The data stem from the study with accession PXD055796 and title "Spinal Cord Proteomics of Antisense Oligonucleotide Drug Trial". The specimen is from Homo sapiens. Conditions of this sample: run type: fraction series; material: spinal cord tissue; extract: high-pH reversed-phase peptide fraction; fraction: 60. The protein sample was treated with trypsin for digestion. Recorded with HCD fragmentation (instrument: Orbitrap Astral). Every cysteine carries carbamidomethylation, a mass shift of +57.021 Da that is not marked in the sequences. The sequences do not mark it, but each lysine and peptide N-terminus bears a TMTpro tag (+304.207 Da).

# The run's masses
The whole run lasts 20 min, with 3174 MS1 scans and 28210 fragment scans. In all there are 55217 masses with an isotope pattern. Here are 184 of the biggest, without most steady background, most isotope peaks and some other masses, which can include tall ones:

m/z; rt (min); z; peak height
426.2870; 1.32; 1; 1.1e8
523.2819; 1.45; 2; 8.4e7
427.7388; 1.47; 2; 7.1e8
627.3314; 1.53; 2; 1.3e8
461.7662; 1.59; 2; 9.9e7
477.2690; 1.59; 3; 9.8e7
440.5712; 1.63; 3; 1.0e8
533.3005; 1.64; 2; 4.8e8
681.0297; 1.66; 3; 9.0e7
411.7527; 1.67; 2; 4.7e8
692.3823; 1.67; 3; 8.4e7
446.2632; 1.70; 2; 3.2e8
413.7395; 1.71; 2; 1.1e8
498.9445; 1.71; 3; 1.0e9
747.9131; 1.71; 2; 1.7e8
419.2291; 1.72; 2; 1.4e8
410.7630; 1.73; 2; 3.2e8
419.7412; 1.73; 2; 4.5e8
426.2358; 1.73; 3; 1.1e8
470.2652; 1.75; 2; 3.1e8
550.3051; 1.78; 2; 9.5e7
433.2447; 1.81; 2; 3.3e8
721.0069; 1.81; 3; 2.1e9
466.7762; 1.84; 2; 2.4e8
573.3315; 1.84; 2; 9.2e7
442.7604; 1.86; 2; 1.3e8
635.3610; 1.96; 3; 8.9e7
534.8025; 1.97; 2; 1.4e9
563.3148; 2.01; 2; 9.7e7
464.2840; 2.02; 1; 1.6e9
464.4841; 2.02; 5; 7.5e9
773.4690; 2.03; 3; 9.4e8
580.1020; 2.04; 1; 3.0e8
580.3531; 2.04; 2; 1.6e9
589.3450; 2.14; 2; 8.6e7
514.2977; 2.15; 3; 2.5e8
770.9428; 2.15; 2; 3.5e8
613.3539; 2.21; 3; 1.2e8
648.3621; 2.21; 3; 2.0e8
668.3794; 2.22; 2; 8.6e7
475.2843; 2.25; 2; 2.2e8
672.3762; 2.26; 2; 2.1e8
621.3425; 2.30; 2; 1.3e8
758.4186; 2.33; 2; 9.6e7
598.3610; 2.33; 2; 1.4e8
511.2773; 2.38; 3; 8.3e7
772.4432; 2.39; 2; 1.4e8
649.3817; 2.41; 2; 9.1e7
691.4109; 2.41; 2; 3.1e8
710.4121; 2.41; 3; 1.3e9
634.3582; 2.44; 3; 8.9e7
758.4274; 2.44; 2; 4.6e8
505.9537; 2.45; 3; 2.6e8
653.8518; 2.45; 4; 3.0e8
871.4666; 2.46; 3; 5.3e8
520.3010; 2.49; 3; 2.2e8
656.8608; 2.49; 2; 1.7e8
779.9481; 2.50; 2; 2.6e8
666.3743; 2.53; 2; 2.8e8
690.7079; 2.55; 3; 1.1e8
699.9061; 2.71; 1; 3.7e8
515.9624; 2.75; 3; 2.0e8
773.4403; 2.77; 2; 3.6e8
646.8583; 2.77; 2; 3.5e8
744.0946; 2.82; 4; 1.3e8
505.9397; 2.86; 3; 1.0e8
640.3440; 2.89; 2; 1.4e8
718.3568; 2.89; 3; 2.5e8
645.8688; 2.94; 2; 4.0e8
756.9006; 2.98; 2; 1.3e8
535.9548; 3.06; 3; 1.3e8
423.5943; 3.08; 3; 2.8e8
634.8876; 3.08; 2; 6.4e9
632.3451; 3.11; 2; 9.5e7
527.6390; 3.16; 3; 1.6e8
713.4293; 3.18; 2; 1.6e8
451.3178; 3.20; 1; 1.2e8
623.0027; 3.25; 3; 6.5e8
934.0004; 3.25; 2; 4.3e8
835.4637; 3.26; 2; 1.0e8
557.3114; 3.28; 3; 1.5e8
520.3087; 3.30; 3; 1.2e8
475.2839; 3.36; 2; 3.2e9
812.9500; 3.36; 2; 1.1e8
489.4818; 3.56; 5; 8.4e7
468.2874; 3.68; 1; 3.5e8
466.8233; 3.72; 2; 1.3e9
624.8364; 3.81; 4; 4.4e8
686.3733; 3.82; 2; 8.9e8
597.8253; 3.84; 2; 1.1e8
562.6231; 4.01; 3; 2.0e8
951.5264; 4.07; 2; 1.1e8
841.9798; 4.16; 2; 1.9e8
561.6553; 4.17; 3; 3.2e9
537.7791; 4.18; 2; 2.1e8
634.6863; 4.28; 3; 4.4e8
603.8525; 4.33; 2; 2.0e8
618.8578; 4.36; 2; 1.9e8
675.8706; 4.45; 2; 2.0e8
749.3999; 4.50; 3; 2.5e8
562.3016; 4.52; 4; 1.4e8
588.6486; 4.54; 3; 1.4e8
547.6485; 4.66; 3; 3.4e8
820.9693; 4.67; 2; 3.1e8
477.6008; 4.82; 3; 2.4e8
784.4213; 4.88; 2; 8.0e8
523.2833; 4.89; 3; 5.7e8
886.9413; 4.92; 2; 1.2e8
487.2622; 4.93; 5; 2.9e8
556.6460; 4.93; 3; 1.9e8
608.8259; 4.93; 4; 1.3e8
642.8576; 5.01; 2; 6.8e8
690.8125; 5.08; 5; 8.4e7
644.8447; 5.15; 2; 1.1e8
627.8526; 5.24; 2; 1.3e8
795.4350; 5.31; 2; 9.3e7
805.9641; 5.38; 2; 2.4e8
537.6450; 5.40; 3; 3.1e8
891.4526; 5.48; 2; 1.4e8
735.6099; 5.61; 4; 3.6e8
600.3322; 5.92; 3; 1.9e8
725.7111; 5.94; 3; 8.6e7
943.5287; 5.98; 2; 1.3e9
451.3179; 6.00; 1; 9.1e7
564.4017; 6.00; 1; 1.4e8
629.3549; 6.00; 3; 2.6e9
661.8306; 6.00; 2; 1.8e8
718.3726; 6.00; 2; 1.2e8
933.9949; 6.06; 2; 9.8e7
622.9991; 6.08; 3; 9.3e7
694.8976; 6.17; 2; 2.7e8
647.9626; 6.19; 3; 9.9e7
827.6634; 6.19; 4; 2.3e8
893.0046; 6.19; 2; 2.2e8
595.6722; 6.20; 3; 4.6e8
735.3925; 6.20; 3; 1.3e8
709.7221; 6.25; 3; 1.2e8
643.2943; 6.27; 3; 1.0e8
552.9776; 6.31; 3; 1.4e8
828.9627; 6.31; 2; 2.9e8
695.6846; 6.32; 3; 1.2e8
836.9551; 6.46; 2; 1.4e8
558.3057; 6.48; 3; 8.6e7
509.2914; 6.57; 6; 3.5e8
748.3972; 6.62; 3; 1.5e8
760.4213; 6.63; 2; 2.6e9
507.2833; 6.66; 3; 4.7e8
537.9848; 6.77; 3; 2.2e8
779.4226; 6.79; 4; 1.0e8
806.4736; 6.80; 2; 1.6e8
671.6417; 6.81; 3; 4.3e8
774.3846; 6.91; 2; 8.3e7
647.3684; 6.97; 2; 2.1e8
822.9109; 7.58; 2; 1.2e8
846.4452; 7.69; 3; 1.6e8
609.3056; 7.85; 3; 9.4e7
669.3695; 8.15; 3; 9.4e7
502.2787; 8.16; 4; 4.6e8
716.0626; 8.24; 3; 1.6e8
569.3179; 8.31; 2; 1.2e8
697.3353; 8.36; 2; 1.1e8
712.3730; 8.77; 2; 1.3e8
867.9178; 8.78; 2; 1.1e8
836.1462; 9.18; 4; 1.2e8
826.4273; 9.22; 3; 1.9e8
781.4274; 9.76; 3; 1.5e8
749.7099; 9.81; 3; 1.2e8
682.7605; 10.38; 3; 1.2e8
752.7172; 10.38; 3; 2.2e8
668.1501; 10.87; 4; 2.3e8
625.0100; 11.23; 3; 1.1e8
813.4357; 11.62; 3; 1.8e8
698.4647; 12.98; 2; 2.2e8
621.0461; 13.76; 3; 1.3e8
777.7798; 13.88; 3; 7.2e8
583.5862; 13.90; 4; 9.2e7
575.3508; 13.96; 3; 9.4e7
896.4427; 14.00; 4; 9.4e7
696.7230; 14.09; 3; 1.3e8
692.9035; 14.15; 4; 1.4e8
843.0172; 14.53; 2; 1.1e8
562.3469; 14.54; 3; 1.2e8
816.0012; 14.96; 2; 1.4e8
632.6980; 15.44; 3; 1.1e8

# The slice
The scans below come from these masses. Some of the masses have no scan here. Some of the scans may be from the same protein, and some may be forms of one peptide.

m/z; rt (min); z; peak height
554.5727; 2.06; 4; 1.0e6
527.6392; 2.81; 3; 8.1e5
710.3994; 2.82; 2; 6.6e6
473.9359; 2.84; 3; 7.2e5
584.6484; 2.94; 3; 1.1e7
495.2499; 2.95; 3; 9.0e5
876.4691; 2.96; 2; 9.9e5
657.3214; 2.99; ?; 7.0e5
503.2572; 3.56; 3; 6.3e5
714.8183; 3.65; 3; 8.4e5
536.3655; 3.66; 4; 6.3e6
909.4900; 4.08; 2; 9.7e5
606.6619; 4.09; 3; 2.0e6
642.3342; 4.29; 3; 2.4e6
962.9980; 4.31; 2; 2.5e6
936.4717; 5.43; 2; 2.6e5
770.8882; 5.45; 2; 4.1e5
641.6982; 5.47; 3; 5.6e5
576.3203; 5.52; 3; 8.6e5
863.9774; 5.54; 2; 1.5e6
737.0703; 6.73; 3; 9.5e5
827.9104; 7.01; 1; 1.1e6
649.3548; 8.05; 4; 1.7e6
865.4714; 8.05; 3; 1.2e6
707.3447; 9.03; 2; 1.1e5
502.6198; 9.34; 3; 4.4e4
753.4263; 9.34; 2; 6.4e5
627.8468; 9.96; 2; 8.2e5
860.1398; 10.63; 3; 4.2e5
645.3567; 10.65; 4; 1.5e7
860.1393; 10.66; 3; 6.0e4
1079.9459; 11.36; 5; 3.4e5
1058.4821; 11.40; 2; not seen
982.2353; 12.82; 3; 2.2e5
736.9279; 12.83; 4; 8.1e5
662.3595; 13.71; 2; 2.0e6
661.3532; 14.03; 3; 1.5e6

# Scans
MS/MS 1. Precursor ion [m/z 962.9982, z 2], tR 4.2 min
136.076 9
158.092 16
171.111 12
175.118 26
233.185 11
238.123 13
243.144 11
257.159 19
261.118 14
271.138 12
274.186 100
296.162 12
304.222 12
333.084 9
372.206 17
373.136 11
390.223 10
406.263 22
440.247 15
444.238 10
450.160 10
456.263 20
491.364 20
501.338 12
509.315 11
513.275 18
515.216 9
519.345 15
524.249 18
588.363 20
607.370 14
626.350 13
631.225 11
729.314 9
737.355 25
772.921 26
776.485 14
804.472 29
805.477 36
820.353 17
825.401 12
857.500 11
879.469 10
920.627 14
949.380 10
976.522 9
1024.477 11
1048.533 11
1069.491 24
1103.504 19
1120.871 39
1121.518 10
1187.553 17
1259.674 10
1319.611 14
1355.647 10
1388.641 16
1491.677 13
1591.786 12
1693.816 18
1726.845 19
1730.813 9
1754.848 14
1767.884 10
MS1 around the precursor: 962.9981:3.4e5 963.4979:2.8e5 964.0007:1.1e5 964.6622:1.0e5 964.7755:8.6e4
Fragment annotation:
- y2, 274.186
- b5, 804.472
- y1, 175.118
- y6, 737.355
- b1, 406.263
- b3-H2O, 588.363
- y2-NH3, 257.159
- y10-H2O, 1103.504
- y13-H2O, 1388.641
- y1-NH3, 158.092
- b2, 519.345
- y12, 1319.611
- a5, 776.485
- int(PTP), 296.162
- b2-H2O, 501.338
- y9, 1024.477
- y10, 1121.518
- imm Y, 136.076
Sequences that fit:
1. TLSPTPSAEGYQDVR (confidence 99%)
From: Actin-binding LIM protein 1 (ABLIM1, O14639)

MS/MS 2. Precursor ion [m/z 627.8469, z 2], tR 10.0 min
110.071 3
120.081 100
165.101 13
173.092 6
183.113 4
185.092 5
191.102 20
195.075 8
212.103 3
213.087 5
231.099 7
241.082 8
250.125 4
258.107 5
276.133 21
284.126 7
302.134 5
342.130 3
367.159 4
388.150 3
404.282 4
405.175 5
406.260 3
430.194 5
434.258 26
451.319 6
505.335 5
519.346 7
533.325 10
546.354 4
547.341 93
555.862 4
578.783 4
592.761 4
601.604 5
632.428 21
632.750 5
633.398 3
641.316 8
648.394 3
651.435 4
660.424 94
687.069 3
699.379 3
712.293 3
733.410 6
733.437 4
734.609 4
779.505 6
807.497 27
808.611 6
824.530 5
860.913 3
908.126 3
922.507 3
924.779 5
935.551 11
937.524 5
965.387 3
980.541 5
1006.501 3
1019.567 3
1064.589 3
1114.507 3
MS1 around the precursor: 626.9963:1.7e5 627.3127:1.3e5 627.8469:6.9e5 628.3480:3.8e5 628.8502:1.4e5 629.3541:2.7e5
Fragment annotation:
- imm F, 120.081
- b3, 660.424
- b2, 547.341
- b4, 807.497
- b1, 434.258
- a3, 632.428
- int(FQ), 276.133
- y2, 191.102
- b5, 935.551
- a2, 519.346
- int(ET), 231.099
- y2-H2O, 173.092
- y4-H2O, 430.194
- int(FQE), 405.175
- y3-H2O, 302.134
- int(QE), 258.107
- int(ET-H2O), 213.087
- a1, 406.260
- b6, 1064.589
Sequences that fit:
1. ELIFQETA (confidence 98%)
From: Mitogen-activated protein kinase 3 (MAPK3, P27361)

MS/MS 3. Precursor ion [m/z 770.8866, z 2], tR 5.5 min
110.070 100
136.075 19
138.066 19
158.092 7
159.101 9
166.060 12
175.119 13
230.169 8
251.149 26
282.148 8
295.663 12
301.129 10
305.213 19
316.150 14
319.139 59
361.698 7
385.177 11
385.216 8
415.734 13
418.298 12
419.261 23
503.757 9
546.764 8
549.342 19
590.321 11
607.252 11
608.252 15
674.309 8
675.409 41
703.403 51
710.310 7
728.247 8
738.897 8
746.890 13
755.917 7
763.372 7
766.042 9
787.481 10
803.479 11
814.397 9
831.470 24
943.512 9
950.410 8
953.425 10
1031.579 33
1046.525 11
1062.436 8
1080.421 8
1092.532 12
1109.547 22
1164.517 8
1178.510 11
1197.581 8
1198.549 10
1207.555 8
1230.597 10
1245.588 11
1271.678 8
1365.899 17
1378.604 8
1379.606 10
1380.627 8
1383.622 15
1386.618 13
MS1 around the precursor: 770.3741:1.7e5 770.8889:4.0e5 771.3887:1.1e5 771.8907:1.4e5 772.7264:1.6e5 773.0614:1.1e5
Fragment annotation:
- imm H, 110.070
- y2, 319.139
- b4, 703.403
- a4, 675.409
- b5, 831.470
- b1, 419.261
- b7, 1109.547
- imm Y, 136.075
- intact tag, 305.213
- b7-NH3, 1092.532
- b3, 590.321
- y2-H2O, 301.129
- y5, 710.310
Sequences that fit:
1. NGNLQYDLHY (confidence 99%)
From: Gelsolin (GSN, P06396)

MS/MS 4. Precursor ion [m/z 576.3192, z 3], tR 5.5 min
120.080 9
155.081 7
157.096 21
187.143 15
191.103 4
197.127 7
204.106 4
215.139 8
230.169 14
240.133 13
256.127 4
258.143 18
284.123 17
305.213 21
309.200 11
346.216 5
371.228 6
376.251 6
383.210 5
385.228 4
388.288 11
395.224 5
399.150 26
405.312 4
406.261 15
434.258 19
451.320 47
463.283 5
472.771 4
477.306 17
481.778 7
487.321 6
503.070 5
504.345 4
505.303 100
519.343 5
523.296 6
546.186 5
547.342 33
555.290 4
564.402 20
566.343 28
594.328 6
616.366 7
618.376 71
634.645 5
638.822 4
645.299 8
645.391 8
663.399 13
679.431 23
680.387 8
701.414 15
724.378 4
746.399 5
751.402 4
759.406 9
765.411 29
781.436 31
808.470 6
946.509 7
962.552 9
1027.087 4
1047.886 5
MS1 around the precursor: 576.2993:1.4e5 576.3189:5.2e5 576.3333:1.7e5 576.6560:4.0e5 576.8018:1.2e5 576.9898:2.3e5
Fragment annotation:
- b3, 618.376
- y1, 451.320
- b2, 547.342
- b4, 765.411
- int(PGED), 399.150
- y3, 679.431
- intact tag, 305.213
- y2, 564.402
- b1, 434.258
- int(PGE), 284.123
- b4-CH4SO, 701.414
- a1, 406.261
- y6, 962.552
- y6++, 481.778
- y7-CH4SO++, 523.296
- y4, 808.470
- a2, 519.343
- y6-H2O++, 472.771
- y7++, 555.290
Sequences that fit:
1. ELAM[+15.9949]PGEDLK (confidence 99%)
From: Elongation factor Tu, mitochondrial (TUFM, P49411)

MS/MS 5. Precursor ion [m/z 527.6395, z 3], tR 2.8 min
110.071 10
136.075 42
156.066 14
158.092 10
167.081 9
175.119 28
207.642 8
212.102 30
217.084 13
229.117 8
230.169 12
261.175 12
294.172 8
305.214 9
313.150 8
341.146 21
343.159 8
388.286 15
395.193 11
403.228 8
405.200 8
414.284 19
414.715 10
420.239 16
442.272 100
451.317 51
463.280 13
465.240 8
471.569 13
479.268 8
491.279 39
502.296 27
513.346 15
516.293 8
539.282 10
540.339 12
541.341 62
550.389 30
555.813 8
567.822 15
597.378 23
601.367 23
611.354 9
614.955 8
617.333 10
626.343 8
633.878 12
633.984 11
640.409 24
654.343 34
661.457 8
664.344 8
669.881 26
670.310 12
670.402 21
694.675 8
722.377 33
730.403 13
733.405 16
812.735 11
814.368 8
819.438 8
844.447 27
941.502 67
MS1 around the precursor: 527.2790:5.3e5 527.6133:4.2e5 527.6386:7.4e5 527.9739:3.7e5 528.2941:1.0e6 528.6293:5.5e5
Fragment annotation:
- b1, 442.272
- y8, 941.502
- b2, 541.341
- y1, 175.119
- y4, 502.296
- y7, 844.447
- b3, 640.409
- y5, 601.367
- int(PNE), 341.146
- a1, 414.284
- a2, 513.346
- y6, 730.403
- imm H, 110.071
- y1-NH3, 158.092
- int(PNEVV), 539.282
- intact tag, 305.214
- y3, 403.228
- int(NEV), 343.159
Sequences that fit:
1. HVVPNEVVVQ[+0.9840]R (confidence 98%)
From: Gelsolin (GSN, P06396)

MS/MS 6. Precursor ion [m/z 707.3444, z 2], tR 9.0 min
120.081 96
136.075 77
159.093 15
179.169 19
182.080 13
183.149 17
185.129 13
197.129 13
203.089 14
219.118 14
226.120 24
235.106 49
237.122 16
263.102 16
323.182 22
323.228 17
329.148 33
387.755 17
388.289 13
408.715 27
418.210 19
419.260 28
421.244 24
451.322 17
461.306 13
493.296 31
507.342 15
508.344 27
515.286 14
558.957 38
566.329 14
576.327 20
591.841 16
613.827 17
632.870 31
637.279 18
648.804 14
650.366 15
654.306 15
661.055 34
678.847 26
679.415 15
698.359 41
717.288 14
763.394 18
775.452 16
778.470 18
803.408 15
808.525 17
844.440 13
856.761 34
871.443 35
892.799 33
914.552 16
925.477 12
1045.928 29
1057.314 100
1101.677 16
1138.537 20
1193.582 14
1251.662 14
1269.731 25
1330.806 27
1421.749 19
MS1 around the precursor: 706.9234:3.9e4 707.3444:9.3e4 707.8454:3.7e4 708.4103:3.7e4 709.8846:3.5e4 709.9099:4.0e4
Fragment annotation:
- imm F, 120.081
- imm Y, 136.075
- b5, 871.443
- y2, 329.148
- b2, 493.296
- b3-H2O, 576.327
- y1, 182.080
Sequences that fit:
1. STTNYVDFY (confidence 35%)
From: Plakophilin-4 (PKP4, Q99569), if the peptide is right

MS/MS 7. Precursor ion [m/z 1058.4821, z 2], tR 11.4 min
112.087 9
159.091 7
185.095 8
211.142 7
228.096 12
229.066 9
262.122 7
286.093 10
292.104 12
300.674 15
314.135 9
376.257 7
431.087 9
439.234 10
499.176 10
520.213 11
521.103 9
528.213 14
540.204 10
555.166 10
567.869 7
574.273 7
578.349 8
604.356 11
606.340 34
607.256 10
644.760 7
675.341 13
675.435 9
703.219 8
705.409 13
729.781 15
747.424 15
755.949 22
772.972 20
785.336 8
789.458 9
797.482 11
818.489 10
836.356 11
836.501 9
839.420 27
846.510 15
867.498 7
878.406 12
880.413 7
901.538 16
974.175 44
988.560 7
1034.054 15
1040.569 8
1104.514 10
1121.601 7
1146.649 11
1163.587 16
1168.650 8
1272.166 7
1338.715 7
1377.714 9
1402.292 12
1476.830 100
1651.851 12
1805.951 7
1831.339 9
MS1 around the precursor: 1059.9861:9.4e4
Fragment annotation:
- b3, 606.340
- b6, 901.538
- b4, 705.409
- b12, 1651.851
- a3, 578.349
- b1, 376.257
- imm W, 159.091
- b7, 988.560
Sequences that fit:
1. ATEVPVSWESFNNGDC (confidence 55%)
From: Gelsolin (GSN, P06396), if the peptide is right

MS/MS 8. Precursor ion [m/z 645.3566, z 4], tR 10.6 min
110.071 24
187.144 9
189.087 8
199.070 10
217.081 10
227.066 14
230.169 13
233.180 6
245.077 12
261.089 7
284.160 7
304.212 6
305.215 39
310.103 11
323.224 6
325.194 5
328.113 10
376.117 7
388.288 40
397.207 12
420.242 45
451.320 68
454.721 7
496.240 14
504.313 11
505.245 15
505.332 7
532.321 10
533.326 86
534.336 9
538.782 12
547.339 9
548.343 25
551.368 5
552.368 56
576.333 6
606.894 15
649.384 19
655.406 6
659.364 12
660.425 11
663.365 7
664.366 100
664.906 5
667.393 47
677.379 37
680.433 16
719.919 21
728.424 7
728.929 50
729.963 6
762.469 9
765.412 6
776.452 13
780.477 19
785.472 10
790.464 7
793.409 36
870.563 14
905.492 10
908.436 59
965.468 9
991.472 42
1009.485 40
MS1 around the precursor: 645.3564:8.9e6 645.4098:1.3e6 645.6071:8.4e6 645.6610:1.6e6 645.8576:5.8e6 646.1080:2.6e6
Fragment annotation:
- b3, 664.366
- b2, 533.326
- y1, 451.320
- b5, 908.436
- y2, 552.368
- y7++, 728.929
- y3, 667.393
- b1, 420.242
- b6-H2O, 991.472
- b6, 1009.485
- intact tag, 305.215
- int(EDK), 677.379
- b4, 793.409
- y7-H2O++, 719.919
- y3-H2O, 649.384
- y4, 780.477
- y5++, 606.894
- int(ED-H2O), 227.066
- int(DKLD), 776.452
- int(EDK-H2O), 659.364
- int(ED), 245.077
- int(DT), 217.081
- int(DT-H2O), 199.070
- y8++, 785.472
- y4-H2O, 762.469
- int(DT-CO), 189.087
- int(IEDK), 790.464
- int(ME), 261.089
- a2, 505.332
- int(MED), 376.117
- y6-H2O++, 655.406
- a4, 765.412
- y3-H2O++, 325.194
Sequences that fit:
1. DIMEDTIEDKLDTK (confidence 99%)
From: Syntaxin-binding protein 1 (STXBP1, P61764)

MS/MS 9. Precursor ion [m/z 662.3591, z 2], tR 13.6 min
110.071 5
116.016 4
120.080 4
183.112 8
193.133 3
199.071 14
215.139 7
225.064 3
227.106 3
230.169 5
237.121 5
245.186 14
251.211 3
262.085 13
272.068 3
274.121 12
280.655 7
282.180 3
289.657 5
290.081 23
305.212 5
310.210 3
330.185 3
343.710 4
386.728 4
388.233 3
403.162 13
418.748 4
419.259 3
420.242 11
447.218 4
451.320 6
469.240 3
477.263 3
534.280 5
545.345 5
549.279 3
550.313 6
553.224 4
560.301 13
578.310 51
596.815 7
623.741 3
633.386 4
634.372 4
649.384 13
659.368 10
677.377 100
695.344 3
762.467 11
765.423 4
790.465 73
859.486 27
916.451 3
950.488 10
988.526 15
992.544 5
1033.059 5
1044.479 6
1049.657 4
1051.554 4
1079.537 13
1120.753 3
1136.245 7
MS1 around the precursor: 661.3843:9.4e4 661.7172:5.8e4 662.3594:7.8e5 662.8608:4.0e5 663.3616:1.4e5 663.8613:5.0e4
Fragment annotation:
- b4, 677.377
- b5, 790.465
- b3, 578.310
- int(CE), 290.081
- y2, 245.186
- b7, 1079.537
- int(CE-CO), 262.085
- b3-H2O, 560.301
- a4, 649.384
- int(LCE), 403.162
- int(LC), 274.121
- a5, 762.467
- b1, 420.242
- b6, 950.488
- b4-H2O, 659.368
- a3, 550.313
- intact tag, 305.212
- int(CE-H2O), 272.068
- b2, 477.263
Sequences that fit:
1. DGTVLCELI (confidence 99%)
From: Transgelin-2 (TAGLN2, P37802)

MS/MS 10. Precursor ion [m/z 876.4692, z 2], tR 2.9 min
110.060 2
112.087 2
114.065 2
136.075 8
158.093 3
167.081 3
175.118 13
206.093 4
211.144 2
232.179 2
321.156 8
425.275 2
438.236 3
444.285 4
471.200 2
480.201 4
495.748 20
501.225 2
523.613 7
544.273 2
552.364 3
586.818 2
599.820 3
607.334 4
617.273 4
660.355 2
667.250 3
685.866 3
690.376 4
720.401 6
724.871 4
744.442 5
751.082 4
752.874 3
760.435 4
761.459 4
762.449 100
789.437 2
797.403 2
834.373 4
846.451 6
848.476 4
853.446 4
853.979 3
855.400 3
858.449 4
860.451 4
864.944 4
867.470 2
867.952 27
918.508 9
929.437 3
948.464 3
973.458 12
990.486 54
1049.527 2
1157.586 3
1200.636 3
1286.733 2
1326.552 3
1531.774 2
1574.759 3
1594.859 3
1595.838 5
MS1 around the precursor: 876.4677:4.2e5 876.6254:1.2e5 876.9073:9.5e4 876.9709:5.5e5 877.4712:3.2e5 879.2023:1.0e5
Fragment annotation:
- y6, 762.449
- b6, 990.486
- precursor-NH3++, 867.952
- b6++, 495.748
- y1, 175.118
- b6-NH3, 973.458
- y2-NH3, 321.156
- imm Y, 136.075
- y6-H2O, 744.442
- b4, 760.435
- y7-NH3, 860.451
- b8, 1200.636
- y1-NH3, 158.093
- int(PLLT), 425.275
- imm R-NH3, 112.087
- int(PL), 211.144
- y9, 1049.527
- b7++, 544.273
- precursor-H2O++, 867.470
Sequences that fit:
1. RQNGDDPLLTYR (confidence 99%)
From: Prelamin-A/C (LMNA, P02545)

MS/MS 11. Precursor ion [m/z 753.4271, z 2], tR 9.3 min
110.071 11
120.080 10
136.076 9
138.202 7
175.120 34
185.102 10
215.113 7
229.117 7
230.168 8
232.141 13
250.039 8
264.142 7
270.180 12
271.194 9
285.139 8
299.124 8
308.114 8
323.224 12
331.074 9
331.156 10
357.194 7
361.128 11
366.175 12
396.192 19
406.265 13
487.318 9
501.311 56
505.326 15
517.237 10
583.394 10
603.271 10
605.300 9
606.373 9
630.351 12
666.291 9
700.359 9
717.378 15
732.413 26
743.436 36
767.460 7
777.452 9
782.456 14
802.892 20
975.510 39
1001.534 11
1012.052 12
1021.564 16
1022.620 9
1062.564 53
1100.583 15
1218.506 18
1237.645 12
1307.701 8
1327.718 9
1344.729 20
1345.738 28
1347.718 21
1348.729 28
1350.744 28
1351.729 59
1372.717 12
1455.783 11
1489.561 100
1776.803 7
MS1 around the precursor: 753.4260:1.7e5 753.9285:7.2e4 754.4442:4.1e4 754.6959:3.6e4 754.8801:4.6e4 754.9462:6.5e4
Fragment annotation:
- y5, 501.311
- b7, 1062.564
- y7, 743.436
- y1, 175.120
- y10, 1100.583
- b2, 505.326
- b1, 406.265
- y2, 232.141
- y6, 630.351
- int(GVL), 270.180
- y9, 1001.534
- b2-H2O, 487.318
- a3, 606.373
- y2-NH3, 215.113
Sequences that fit:
1. TVEEIEGVLGR (confidence 99%)
From: Colorectal mutant cancer protein (MCC, P23508)

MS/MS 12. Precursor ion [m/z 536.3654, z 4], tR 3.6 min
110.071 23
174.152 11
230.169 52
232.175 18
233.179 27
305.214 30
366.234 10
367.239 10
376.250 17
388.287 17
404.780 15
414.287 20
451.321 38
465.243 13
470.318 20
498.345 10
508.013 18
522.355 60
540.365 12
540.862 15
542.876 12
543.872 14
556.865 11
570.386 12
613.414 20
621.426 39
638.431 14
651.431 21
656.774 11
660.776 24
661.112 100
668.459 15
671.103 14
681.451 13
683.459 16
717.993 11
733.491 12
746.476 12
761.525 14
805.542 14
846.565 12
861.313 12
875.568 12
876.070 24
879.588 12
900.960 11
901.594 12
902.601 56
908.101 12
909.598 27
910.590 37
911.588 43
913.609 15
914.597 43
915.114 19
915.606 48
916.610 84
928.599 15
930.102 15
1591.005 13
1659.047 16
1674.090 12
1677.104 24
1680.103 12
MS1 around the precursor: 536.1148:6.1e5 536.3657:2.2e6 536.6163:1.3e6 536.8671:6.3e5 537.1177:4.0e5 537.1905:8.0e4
Fragment annotation:
- y2, 522.355
- y6, 902.601
- y3, 621.426
- y1, 451.321
- intact tag, 305.214
- b5+++, 470.318
- b3+++, 414.287
- b6+++, 508.013
- b1, 376.250
- b2++, 404.780
- y5, 805.542
- b6++, 761.525
- b8++, 846.565
Sequences that fit:
1. AKKPALVAK (confidence 99%)
From: Elongation factor 1-delta (EEF1D, P29692) (or a close relative)

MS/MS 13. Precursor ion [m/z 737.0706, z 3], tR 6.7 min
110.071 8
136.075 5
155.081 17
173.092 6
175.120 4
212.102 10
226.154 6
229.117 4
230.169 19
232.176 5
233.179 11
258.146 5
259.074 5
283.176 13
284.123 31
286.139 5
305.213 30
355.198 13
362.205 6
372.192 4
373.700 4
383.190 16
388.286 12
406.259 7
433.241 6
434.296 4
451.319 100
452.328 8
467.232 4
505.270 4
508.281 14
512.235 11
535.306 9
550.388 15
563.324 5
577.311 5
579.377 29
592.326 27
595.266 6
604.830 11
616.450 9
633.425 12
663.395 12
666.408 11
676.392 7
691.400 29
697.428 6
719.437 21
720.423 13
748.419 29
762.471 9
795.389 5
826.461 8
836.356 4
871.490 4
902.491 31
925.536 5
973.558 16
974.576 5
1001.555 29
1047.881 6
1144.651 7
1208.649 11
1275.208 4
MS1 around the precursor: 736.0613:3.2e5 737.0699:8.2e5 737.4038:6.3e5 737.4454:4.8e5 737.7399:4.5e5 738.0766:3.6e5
Fragment annotation:
- y1, 451.319
- b7, 902.491
- int(PGE), 284.123
- intact tag, 305.213
- b4, 691.400
- b5, 748.419
- b8, 1001.555
- b3, 592.326
- int(GP), 155.081
- int(VPGE), 383.190
- a8, 973.558
- y2, 550.388
- a5, 720.423
- y3-CH4SO, 633.425
- a4, 663.395
- int(PGEVE), 512.235
- y8, 1208.649
- y8++, 604.830
- int(GPG), 212.102
- b2, 535.306
- y4-CH4SO, 762.471
- y4, 826.461
- b1, 406.259
- y8-CH4SO, 1144.651
- y3, 697.428
- y5, 925.536
- int(EGV), 286.139
- y1-NH3, 434.296
- int(EV), 229.117
Sequences that fit:
1. TEGVGPGVPGEVEM[+15.9949]VK (confidence 99%)
From: Mitogen-activated protein kinase 3 (MAPK3, P27361)

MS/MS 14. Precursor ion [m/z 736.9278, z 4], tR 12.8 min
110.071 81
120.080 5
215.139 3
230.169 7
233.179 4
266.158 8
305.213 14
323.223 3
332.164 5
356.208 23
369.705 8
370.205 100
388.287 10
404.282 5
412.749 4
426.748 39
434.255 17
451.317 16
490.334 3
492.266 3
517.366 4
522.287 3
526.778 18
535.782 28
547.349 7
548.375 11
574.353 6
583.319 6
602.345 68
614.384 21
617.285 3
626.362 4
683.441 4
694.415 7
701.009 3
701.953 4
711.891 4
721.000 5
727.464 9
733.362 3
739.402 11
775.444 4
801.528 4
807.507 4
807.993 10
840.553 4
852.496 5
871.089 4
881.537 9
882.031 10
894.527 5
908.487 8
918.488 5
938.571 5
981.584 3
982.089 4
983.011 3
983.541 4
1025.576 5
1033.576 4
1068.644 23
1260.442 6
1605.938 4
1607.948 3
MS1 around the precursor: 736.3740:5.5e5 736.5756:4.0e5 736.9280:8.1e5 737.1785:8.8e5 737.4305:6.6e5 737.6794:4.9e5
Fragment annotation:
- b4++, 370.205
- imm H, 110.071
- b3, 602.345
- b5++, 426.748
- b7++, 535.782
- y6, 1068.644
- y2, 614.384
- b7-H2O++, 526.778
- b1, 434.255
- y1, 451.317
- intact tag, 305.213
- b4, 739.402
- y10++ M+1, 882.031
- y9++, 807.993
- y3, 727.464
- y10++, 881.537
- int(GGK), 547.349
- int(FGGK), 694.415
- b8-H2O++, 583.319
- a3, 574.353
- imm F, 120.080
- b5, 852.496
- int(LMS), 332.164
- b6, 983.541
- y12++ M+1, 982.089
- y4, 840.553
- b12+++, 626.362
- b6++, 492.266
- y12++, 981.584
Sequences that fit:
1. EPAHLMSLFGGKPMIIYK (confidence 99%)
From: Gelsolin (GSN, P06396)

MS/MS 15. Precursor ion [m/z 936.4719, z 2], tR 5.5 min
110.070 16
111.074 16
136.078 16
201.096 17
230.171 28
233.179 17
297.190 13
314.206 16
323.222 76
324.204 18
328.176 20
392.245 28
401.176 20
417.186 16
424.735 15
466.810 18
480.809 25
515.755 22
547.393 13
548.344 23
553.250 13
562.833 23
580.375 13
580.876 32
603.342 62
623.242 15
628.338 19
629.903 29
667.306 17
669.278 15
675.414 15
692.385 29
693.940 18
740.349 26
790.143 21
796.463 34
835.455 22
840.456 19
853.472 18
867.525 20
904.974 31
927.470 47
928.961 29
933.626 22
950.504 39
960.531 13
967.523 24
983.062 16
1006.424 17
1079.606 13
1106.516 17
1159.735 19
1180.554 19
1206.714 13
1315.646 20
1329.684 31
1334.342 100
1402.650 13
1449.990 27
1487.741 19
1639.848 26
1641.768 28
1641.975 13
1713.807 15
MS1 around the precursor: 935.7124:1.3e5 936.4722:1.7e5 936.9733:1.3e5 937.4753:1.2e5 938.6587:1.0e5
Fragment annotation:
- y5, 603.342
- precursor-H2O++, 927.470
- b5, 692.385
- b1, 392.245
- y12, 1180.554
- y11-NH3, 1106.516
Sequences that fit:
1. SVGGSGGGSFGDN[+0.9840]LVTR (confidence 60%)
From: Prelamin-A/C (LMNA, P02545), if the peptide is right

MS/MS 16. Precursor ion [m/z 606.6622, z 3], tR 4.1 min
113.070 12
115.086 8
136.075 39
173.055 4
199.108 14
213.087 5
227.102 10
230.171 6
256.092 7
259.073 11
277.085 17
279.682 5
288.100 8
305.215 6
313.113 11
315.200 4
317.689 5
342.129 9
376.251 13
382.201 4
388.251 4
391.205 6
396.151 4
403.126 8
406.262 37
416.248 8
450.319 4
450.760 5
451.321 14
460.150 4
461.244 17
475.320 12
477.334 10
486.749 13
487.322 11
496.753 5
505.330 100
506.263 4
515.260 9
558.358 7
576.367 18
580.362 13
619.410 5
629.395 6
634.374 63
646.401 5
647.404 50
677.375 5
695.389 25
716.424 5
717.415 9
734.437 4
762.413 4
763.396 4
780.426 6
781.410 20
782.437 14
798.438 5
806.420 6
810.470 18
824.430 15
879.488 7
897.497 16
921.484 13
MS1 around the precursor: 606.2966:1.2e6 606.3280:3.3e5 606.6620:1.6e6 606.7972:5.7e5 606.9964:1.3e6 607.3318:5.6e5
Fragment annotation:
- b4, 647.404
- imm Y, 136.075
- y3, 695.389
- b5, 810.470
- b3, 576.367
- y5++, 461.244
- b6, 897.497
- y4, 824.430
- y1, 451.321
- y5, 921.484
- b1, 376.251
- y2, 580.362
- b2, 475.320
- int(PED), 342.129
- b6-H2O, 879.488
- b3-H2O, 558.358
- y4-H2O, 806.420
- b4-H2O, 629.395
- intact tag, 305.215
- a4, 619.410
- y3-H2O, 677.375
Sequences that fit:
1. AVTAYSPEDEK (confidence 99%)
From: Uncharacterized protein KIAA0513 (KIAA0513, O60268)

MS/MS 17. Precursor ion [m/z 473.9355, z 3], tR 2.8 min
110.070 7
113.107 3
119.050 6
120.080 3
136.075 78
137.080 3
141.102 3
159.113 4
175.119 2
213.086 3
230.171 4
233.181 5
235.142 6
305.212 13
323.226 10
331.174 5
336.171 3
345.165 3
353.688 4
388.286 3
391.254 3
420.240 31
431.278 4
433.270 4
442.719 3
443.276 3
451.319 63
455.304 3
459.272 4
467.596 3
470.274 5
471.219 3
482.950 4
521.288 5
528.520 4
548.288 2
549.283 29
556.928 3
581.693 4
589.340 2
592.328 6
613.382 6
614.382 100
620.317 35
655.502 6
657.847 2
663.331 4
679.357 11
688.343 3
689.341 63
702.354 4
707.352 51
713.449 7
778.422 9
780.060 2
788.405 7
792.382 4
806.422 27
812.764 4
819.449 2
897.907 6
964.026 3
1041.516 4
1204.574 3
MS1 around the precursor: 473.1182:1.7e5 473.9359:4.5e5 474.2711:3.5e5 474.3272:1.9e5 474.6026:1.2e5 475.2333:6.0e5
Fragment annotation:
- y2, 614.382
- imm Y, 136.075
- b4-H2O, 689.341
- y1, 451.319
- b4, 707.352
- b3, 620.317
- b1, 420.240
- b2, 549.283
- b5, 806.422
- intact tag, 305.212
- a4, 679.357
- a5, 778.422
- b5-H2O, 788.405
- y3, 713.449
- a3, 592.328
- a2, 521.288
- imm Y M+1, 137.080
Sequences that fit:
1. DEASVYK (confidence 99%)
From: Protein O-GlcNAcase (OGA, O60502)

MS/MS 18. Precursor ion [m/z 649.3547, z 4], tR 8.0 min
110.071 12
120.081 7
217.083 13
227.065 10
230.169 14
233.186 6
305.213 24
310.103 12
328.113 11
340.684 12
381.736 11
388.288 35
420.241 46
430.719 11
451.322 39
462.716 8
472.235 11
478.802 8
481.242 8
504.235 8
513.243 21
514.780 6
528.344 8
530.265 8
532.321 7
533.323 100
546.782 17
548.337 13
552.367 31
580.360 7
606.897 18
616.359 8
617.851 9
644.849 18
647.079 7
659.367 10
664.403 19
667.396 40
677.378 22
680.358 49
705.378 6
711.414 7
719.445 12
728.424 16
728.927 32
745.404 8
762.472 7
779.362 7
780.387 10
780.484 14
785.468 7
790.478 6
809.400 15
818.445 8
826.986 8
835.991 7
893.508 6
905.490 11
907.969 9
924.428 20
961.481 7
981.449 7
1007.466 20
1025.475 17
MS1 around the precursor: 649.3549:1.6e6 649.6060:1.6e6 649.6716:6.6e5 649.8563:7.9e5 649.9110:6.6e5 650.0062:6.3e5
Relative to scan 8, this peptide measures about 15.99 Da heavier. Shared peaks include that scan's b2, y1, y2, y3, y4, y5++, y7++ and y8++. Moved by the same mass: that scan's b3 to 680.358, b4 to 809.400, b5 to 924.428, b6 to 1025.475.
Fragment annotation:
- b2, 533.323
- b3, 680.358
- b1, 420.241
- y3, 667.396
- y1, 451.322
- y7++, 728.927
- y2, 552.367
- intact tag, 305.213
- int(EDK), 677.378
- b6-H2O, 1007.466
- b5, 924.428
- y6++, 664.403
- y5++, 606.897
- precursor-H2O++++, 644.849
- b6, 1025.475
- b4, 809.400
- y4, 780.484
- int(DT), 217.083
- int(DK), 548.337
- y4-H2O++, 381.736
- int(EDK-H2O), 659.367
- b10++, 907.969
- b3-CH4SO, 616.359
- b4-CH4SO, 745.404
- y9-H2O++, 826.986
- b6-CH4SO, 961.481
- y8++, 785.468
- y9++, 835.991
- y4-H2O, 762.472
- y10++, 893.508
Sequences that fit:
1. DIM[+15.9949]EDTIEDKLDTK (confidence 99%)
From: Syntaxin-binding protein 1 (STXBP1, P61764)

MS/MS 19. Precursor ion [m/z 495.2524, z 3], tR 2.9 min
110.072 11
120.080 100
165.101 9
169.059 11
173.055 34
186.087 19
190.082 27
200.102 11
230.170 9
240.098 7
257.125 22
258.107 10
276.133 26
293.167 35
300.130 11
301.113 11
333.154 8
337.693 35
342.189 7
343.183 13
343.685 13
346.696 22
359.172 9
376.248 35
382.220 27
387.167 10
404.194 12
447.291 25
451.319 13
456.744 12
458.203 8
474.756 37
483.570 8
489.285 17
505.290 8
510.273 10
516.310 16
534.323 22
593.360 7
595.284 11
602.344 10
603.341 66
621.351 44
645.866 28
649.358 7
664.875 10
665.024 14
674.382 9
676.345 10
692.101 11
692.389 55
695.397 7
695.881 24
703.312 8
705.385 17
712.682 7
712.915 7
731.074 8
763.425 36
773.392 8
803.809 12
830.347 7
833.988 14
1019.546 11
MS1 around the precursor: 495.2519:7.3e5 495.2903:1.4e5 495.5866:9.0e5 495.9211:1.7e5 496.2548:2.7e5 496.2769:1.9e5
Fragment annotation:
- imm F, 120.080
- b4-H2O, 603.341
- b5, 692.389
- b4, 621.351
- b6, 763.425
- b1, 376.248
- y2-NH3, 173.055
- y2, 190.082
- int(FQ), 276.133
- b2, 447.291
- b3, 534.323
- int(AQG), 257.125
- int(QG), 186.087
- b3-H2O, 516.310
- int(QGAF), 404.194
- int(AQ), 200.102
- b9, 1019.546
- y3-H2O, 300.130
- y3-NH3, 301.113
- b5-H2O, 674.382
- int(FQG), 333.154
- a4, 593.360
Sequences that fit:
1. AASSAAQGAFQGN (confidence 99%)
From: Secretory carrier-associated membrane protein 2 (SCAMP2, O15127)

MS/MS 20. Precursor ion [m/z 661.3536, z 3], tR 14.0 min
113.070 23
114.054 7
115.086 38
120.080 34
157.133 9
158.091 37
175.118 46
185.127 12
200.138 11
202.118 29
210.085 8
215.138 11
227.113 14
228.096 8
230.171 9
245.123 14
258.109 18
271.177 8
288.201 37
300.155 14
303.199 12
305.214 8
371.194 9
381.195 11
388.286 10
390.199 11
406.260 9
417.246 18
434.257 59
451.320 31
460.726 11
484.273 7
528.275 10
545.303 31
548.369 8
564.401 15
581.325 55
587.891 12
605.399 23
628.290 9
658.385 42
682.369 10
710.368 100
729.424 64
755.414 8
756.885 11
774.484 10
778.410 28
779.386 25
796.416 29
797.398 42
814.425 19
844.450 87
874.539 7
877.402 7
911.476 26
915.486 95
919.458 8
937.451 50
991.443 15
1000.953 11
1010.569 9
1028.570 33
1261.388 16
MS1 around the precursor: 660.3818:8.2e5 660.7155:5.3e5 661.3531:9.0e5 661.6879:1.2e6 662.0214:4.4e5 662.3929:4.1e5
Fragment annotation:
- b3, 710.368
- y8, 915.486
- y7, 844.450
- y6, 729.424
- b1, 434.257
- b2, 581.325
- y1, 175.118
- b4, 797.398
- y5, 658.385
- y2, 288.201
- y1-NH3, 158.091
- imm F, 120.080
- y9, 1028.570
- y4, 545.303
- b4-H2O, 779.386
- int(QE), 258.109
- y3, 417.246
- int(LAD), 300.155
- int(LA), 185.127
- y4-NH3, 528.275
- a3, 682.369
- a1, 406.260
- y9-H2O, 1010.569
- int(LQE), 371.194
- int(LA-CO), 157.133
- intact tag, 305.214
- y2-NH3, 271.177
- int(LQEL), 484.273
Sequences that fit:
1. EFESRLADALQELR as its M+1 isotope (confidence 90%)
From: Prelamin-A/C (LMNA, P02545)

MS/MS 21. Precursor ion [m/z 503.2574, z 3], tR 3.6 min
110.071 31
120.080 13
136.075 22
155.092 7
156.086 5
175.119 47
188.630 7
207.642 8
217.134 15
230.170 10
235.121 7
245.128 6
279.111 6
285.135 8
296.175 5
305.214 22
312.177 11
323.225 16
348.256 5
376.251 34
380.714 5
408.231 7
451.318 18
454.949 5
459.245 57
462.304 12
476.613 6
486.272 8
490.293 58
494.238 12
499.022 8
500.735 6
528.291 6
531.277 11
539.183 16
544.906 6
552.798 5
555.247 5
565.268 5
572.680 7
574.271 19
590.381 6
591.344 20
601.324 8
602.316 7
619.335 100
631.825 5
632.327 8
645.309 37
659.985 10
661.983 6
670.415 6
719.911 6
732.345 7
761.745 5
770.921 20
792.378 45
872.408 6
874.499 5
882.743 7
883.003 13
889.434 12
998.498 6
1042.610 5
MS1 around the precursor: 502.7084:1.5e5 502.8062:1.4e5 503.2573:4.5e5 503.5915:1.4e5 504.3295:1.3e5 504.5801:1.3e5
Fragment annotation:
- b3, 619.335
- b2, 490.293
- y3, 459.245
- y1, 175.119
- y6, 792.378
- y5, 645.309
- b1, 376.251
- imm H, 110.071
- intact tag, 305.214
- a3, 591.344
- y4, 574.271
- int(PF-CO), 217.134
- imm F, 120.080
- y7, 889.434
- y2, 312.177
- int(FH), 285.135
- b3-H2O, 601.324
- int(PF), 245.128
- y8-H2O++, 500.735
- y7-NH3, 872.408
- a1, 348.256
Sequences that fit:
1. ANEPFADFHR (confidence 99%)
From: Sortilin-related receptor (SORL1, Q92673)

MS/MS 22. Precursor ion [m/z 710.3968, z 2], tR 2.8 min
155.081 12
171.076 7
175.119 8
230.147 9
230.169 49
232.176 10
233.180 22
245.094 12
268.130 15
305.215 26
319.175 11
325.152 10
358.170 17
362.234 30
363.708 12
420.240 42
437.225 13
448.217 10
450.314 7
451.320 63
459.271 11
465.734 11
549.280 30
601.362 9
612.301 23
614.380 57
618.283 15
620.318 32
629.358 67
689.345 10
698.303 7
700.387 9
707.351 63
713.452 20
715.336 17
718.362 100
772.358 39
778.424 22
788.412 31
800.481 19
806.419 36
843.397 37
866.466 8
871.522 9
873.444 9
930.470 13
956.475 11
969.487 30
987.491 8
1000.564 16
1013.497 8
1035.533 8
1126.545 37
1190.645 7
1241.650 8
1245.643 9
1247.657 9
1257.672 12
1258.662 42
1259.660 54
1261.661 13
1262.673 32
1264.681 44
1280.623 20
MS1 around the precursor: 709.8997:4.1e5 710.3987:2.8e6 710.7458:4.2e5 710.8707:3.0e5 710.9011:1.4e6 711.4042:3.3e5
The same neutral mass as scan 17, at another charge and at about the same time. Recurring here: that scan's b1, b2, b3, b4, b5, y1, y2 and y3.
Fragment annotation:
- b4, 707.351
- y1, 451.320
- y2, 614.380
- b1, 420.240
- b5, 806.419
- b3, 620.318
- b5-H2O, 788.412
- b2, 549.280
- b6, 969.487
- intact tag, 305.215
- a5, 778.424
- y3, 713.452
- y4, 800.481
- y6, 1000.564
- b4-H2O, 689.345
- y5, 871.522
Sequences that fit:
1. DEASVYK (confidence 90%)
From: Protein O-GlcNAcase (OGA, O60502)

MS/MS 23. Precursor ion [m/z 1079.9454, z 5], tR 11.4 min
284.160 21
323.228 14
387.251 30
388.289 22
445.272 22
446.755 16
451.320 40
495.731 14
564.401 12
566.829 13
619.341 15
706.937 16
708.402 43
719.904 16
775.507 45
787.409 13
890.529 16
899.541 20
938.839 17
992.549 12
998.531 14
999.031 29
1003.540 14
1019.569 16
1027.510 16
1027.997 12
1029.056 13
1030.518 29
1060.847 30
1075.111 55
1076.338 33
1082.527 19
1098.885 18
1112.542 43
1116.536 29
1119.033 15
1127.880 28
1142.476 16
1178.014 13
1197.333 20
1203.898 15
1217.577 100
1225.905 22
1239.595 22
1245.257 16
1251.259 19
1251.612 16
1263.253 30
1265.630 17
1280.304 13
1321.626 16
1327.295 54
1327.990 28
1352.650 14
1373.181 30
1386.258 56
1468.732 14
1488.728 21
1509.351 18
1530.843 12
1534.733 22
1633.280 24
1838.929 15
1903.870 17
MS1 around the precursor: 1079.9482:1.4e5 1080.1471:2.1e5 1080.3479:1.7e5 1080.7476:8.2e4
Fragment annotation:
- b27+++, 1217.577
- b30+++, 1327.295
- y4, 775.507
- b25+++, 1112.542
- y10++, 708.402
- y1, 451.320
- precursor-NH3^5, 1076.338
- b12++, 999.031
- y19++, 1239.595
- int(PSV), 284.160
- b28+++, 1251.259
- y6, 1019.569
- y5, 890.529
- b3, 619.341
- y7++, 566.829
- y2, 564.401
- y11, 1530.843
Sequences that fit:
1. GQEPNDTNQYLKPPSRPSPDSSESDWETLDPSVLEDPNLK as its M+1 isotope (confidence 90%)
From: Late secretory pathway protein AVL9 homolog (AVL9, Q8NBF6)

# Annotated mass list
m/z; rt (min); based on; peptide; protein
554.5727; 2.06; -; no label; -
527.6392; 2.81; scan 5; HVVPNEVVVQ[+0.9840]R; GSN
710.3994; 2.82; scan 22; DEASVYK; OGA
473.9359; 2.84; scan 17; DEASVYK; OGA
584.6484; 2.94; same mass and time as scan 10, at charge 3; RQNGDDPLLTYR; LMNA
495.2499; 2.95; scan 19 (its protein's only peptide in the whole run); AASSAAQGAFQGN; SCAMP2 (rests on one peptide)
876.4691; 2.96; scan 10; RQNGDDPLLTYR; LMNA
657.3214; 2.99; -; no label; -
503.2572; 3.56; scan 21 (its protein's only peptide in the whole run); ANEPFADFHR; SORL1 (rests on one peptide)
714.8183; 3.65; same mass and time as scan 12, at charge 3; AKKPALVAK; EEF1D (or a close relative)
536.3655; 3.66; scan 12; AKKPALVAK; EEF1D (or a close relative)
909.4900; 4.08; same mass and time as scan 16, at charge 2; AVTAYSPEDEK; KIAA0513
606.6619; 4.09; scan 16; AVTAYSPEDEK; KIAA0513
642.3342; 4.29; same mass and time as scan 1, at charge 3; TLSPTPSAEGYQDVR; ABLIM1
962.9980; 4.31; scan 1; TLSPTPSAEGYQDVR; ABLIM1
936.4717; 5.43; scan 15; SVGGSGGGSFGDN[+0.9840]LVTR (uncertain); LMNA, if the peptide is right
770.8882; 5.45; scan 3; NGNLQYDLHY; GSN
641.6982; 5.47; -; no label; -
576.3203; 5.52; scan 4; ELAM[+15.9949]PGEDLK; TUFM
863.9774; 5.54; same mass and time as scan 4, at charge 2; ELAM[+15.9949]PGEDLK; TUFM
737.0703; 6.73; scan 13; TEGVGPGVPGEVEM[+15.9949]VK; MAPK3
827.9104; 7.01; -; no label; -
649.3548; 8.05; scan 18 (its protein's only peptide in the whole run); DIM[+15.9949]EDTIEDKLDTK; STXBP1 (rests on one peptide)
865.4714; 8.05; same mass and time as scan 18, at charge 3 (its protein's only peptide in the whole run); DIM[+15.9949]EDTIEDKLDTK; STXBP1 (rests on one peptide)
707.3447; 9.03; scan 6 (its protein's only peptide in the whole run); STTNYVDFY (only a guess); PKP4, if the peptide is right (rests on one peptide)
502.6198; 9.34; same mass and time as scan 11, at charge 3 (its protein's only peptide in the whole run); TVEEIEGVLGR; MCC (rests on one peptide)
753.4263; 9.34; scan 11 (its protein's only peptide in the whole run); TVEEIEGVLGR; MCC (rests on one peptide)
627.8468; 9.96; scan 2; ELIFQETA; MAPK3
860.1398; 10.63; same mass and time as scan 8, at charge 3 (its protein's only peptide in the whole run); DIMEDTIEDKLDTK; STXBP1 (rests on one peptide)
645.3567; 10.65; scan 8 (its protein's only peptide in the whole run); DIMEDTIEDKLDTK; STXBP1 (rests on one peptide)
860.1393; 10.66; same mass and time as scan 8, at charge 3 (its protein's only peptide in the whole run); DIMEDTIEDKLDTK; STXBP1 (rests on one peptide)
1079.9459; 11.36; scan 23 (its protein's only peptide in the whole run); GQEPNDTNQYLKPPSRPSPDSSESDWETLDPSVLEDPNLK as its M+1 isotope; AVL9 (rests on one peptide)
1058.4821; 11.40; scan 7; ATEVPVSWESFNNGDC (uncertain); GSN, if the peptide is right
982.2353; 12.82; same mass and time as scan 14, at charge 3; EPAHLMSLFGGKPMIIYK; GSN
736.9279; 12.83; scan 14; EPAHLMSLFGGKPMIIYK; GSN
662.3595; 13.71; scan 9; DGTVLCELI; TAGLN2
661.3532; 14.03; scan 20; EFESRLADALQELR as its M+1 isotope; LMNA

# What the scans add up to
- Scans 2 and 13: 2 peptides of Mitogen-activated protein kinase 3 (MAPK3, P27361). These scans cover residues 17-32 and 362-369 of its 379 residues.
- Scans 3, 5 and 14: 3 peptides of Gelsolin (GSN, P06396). These scans cover residues 105-114, 178-188 and 531-548 of its 782 residues. Scan 7 may belong here too.
- Scans 10 and 20: 2 peptides of Prelamin-A/C (LMNA, P02545). These scans cover residues 236-249 and 471-482 of its 664 residues. Scan 15 may belong here too.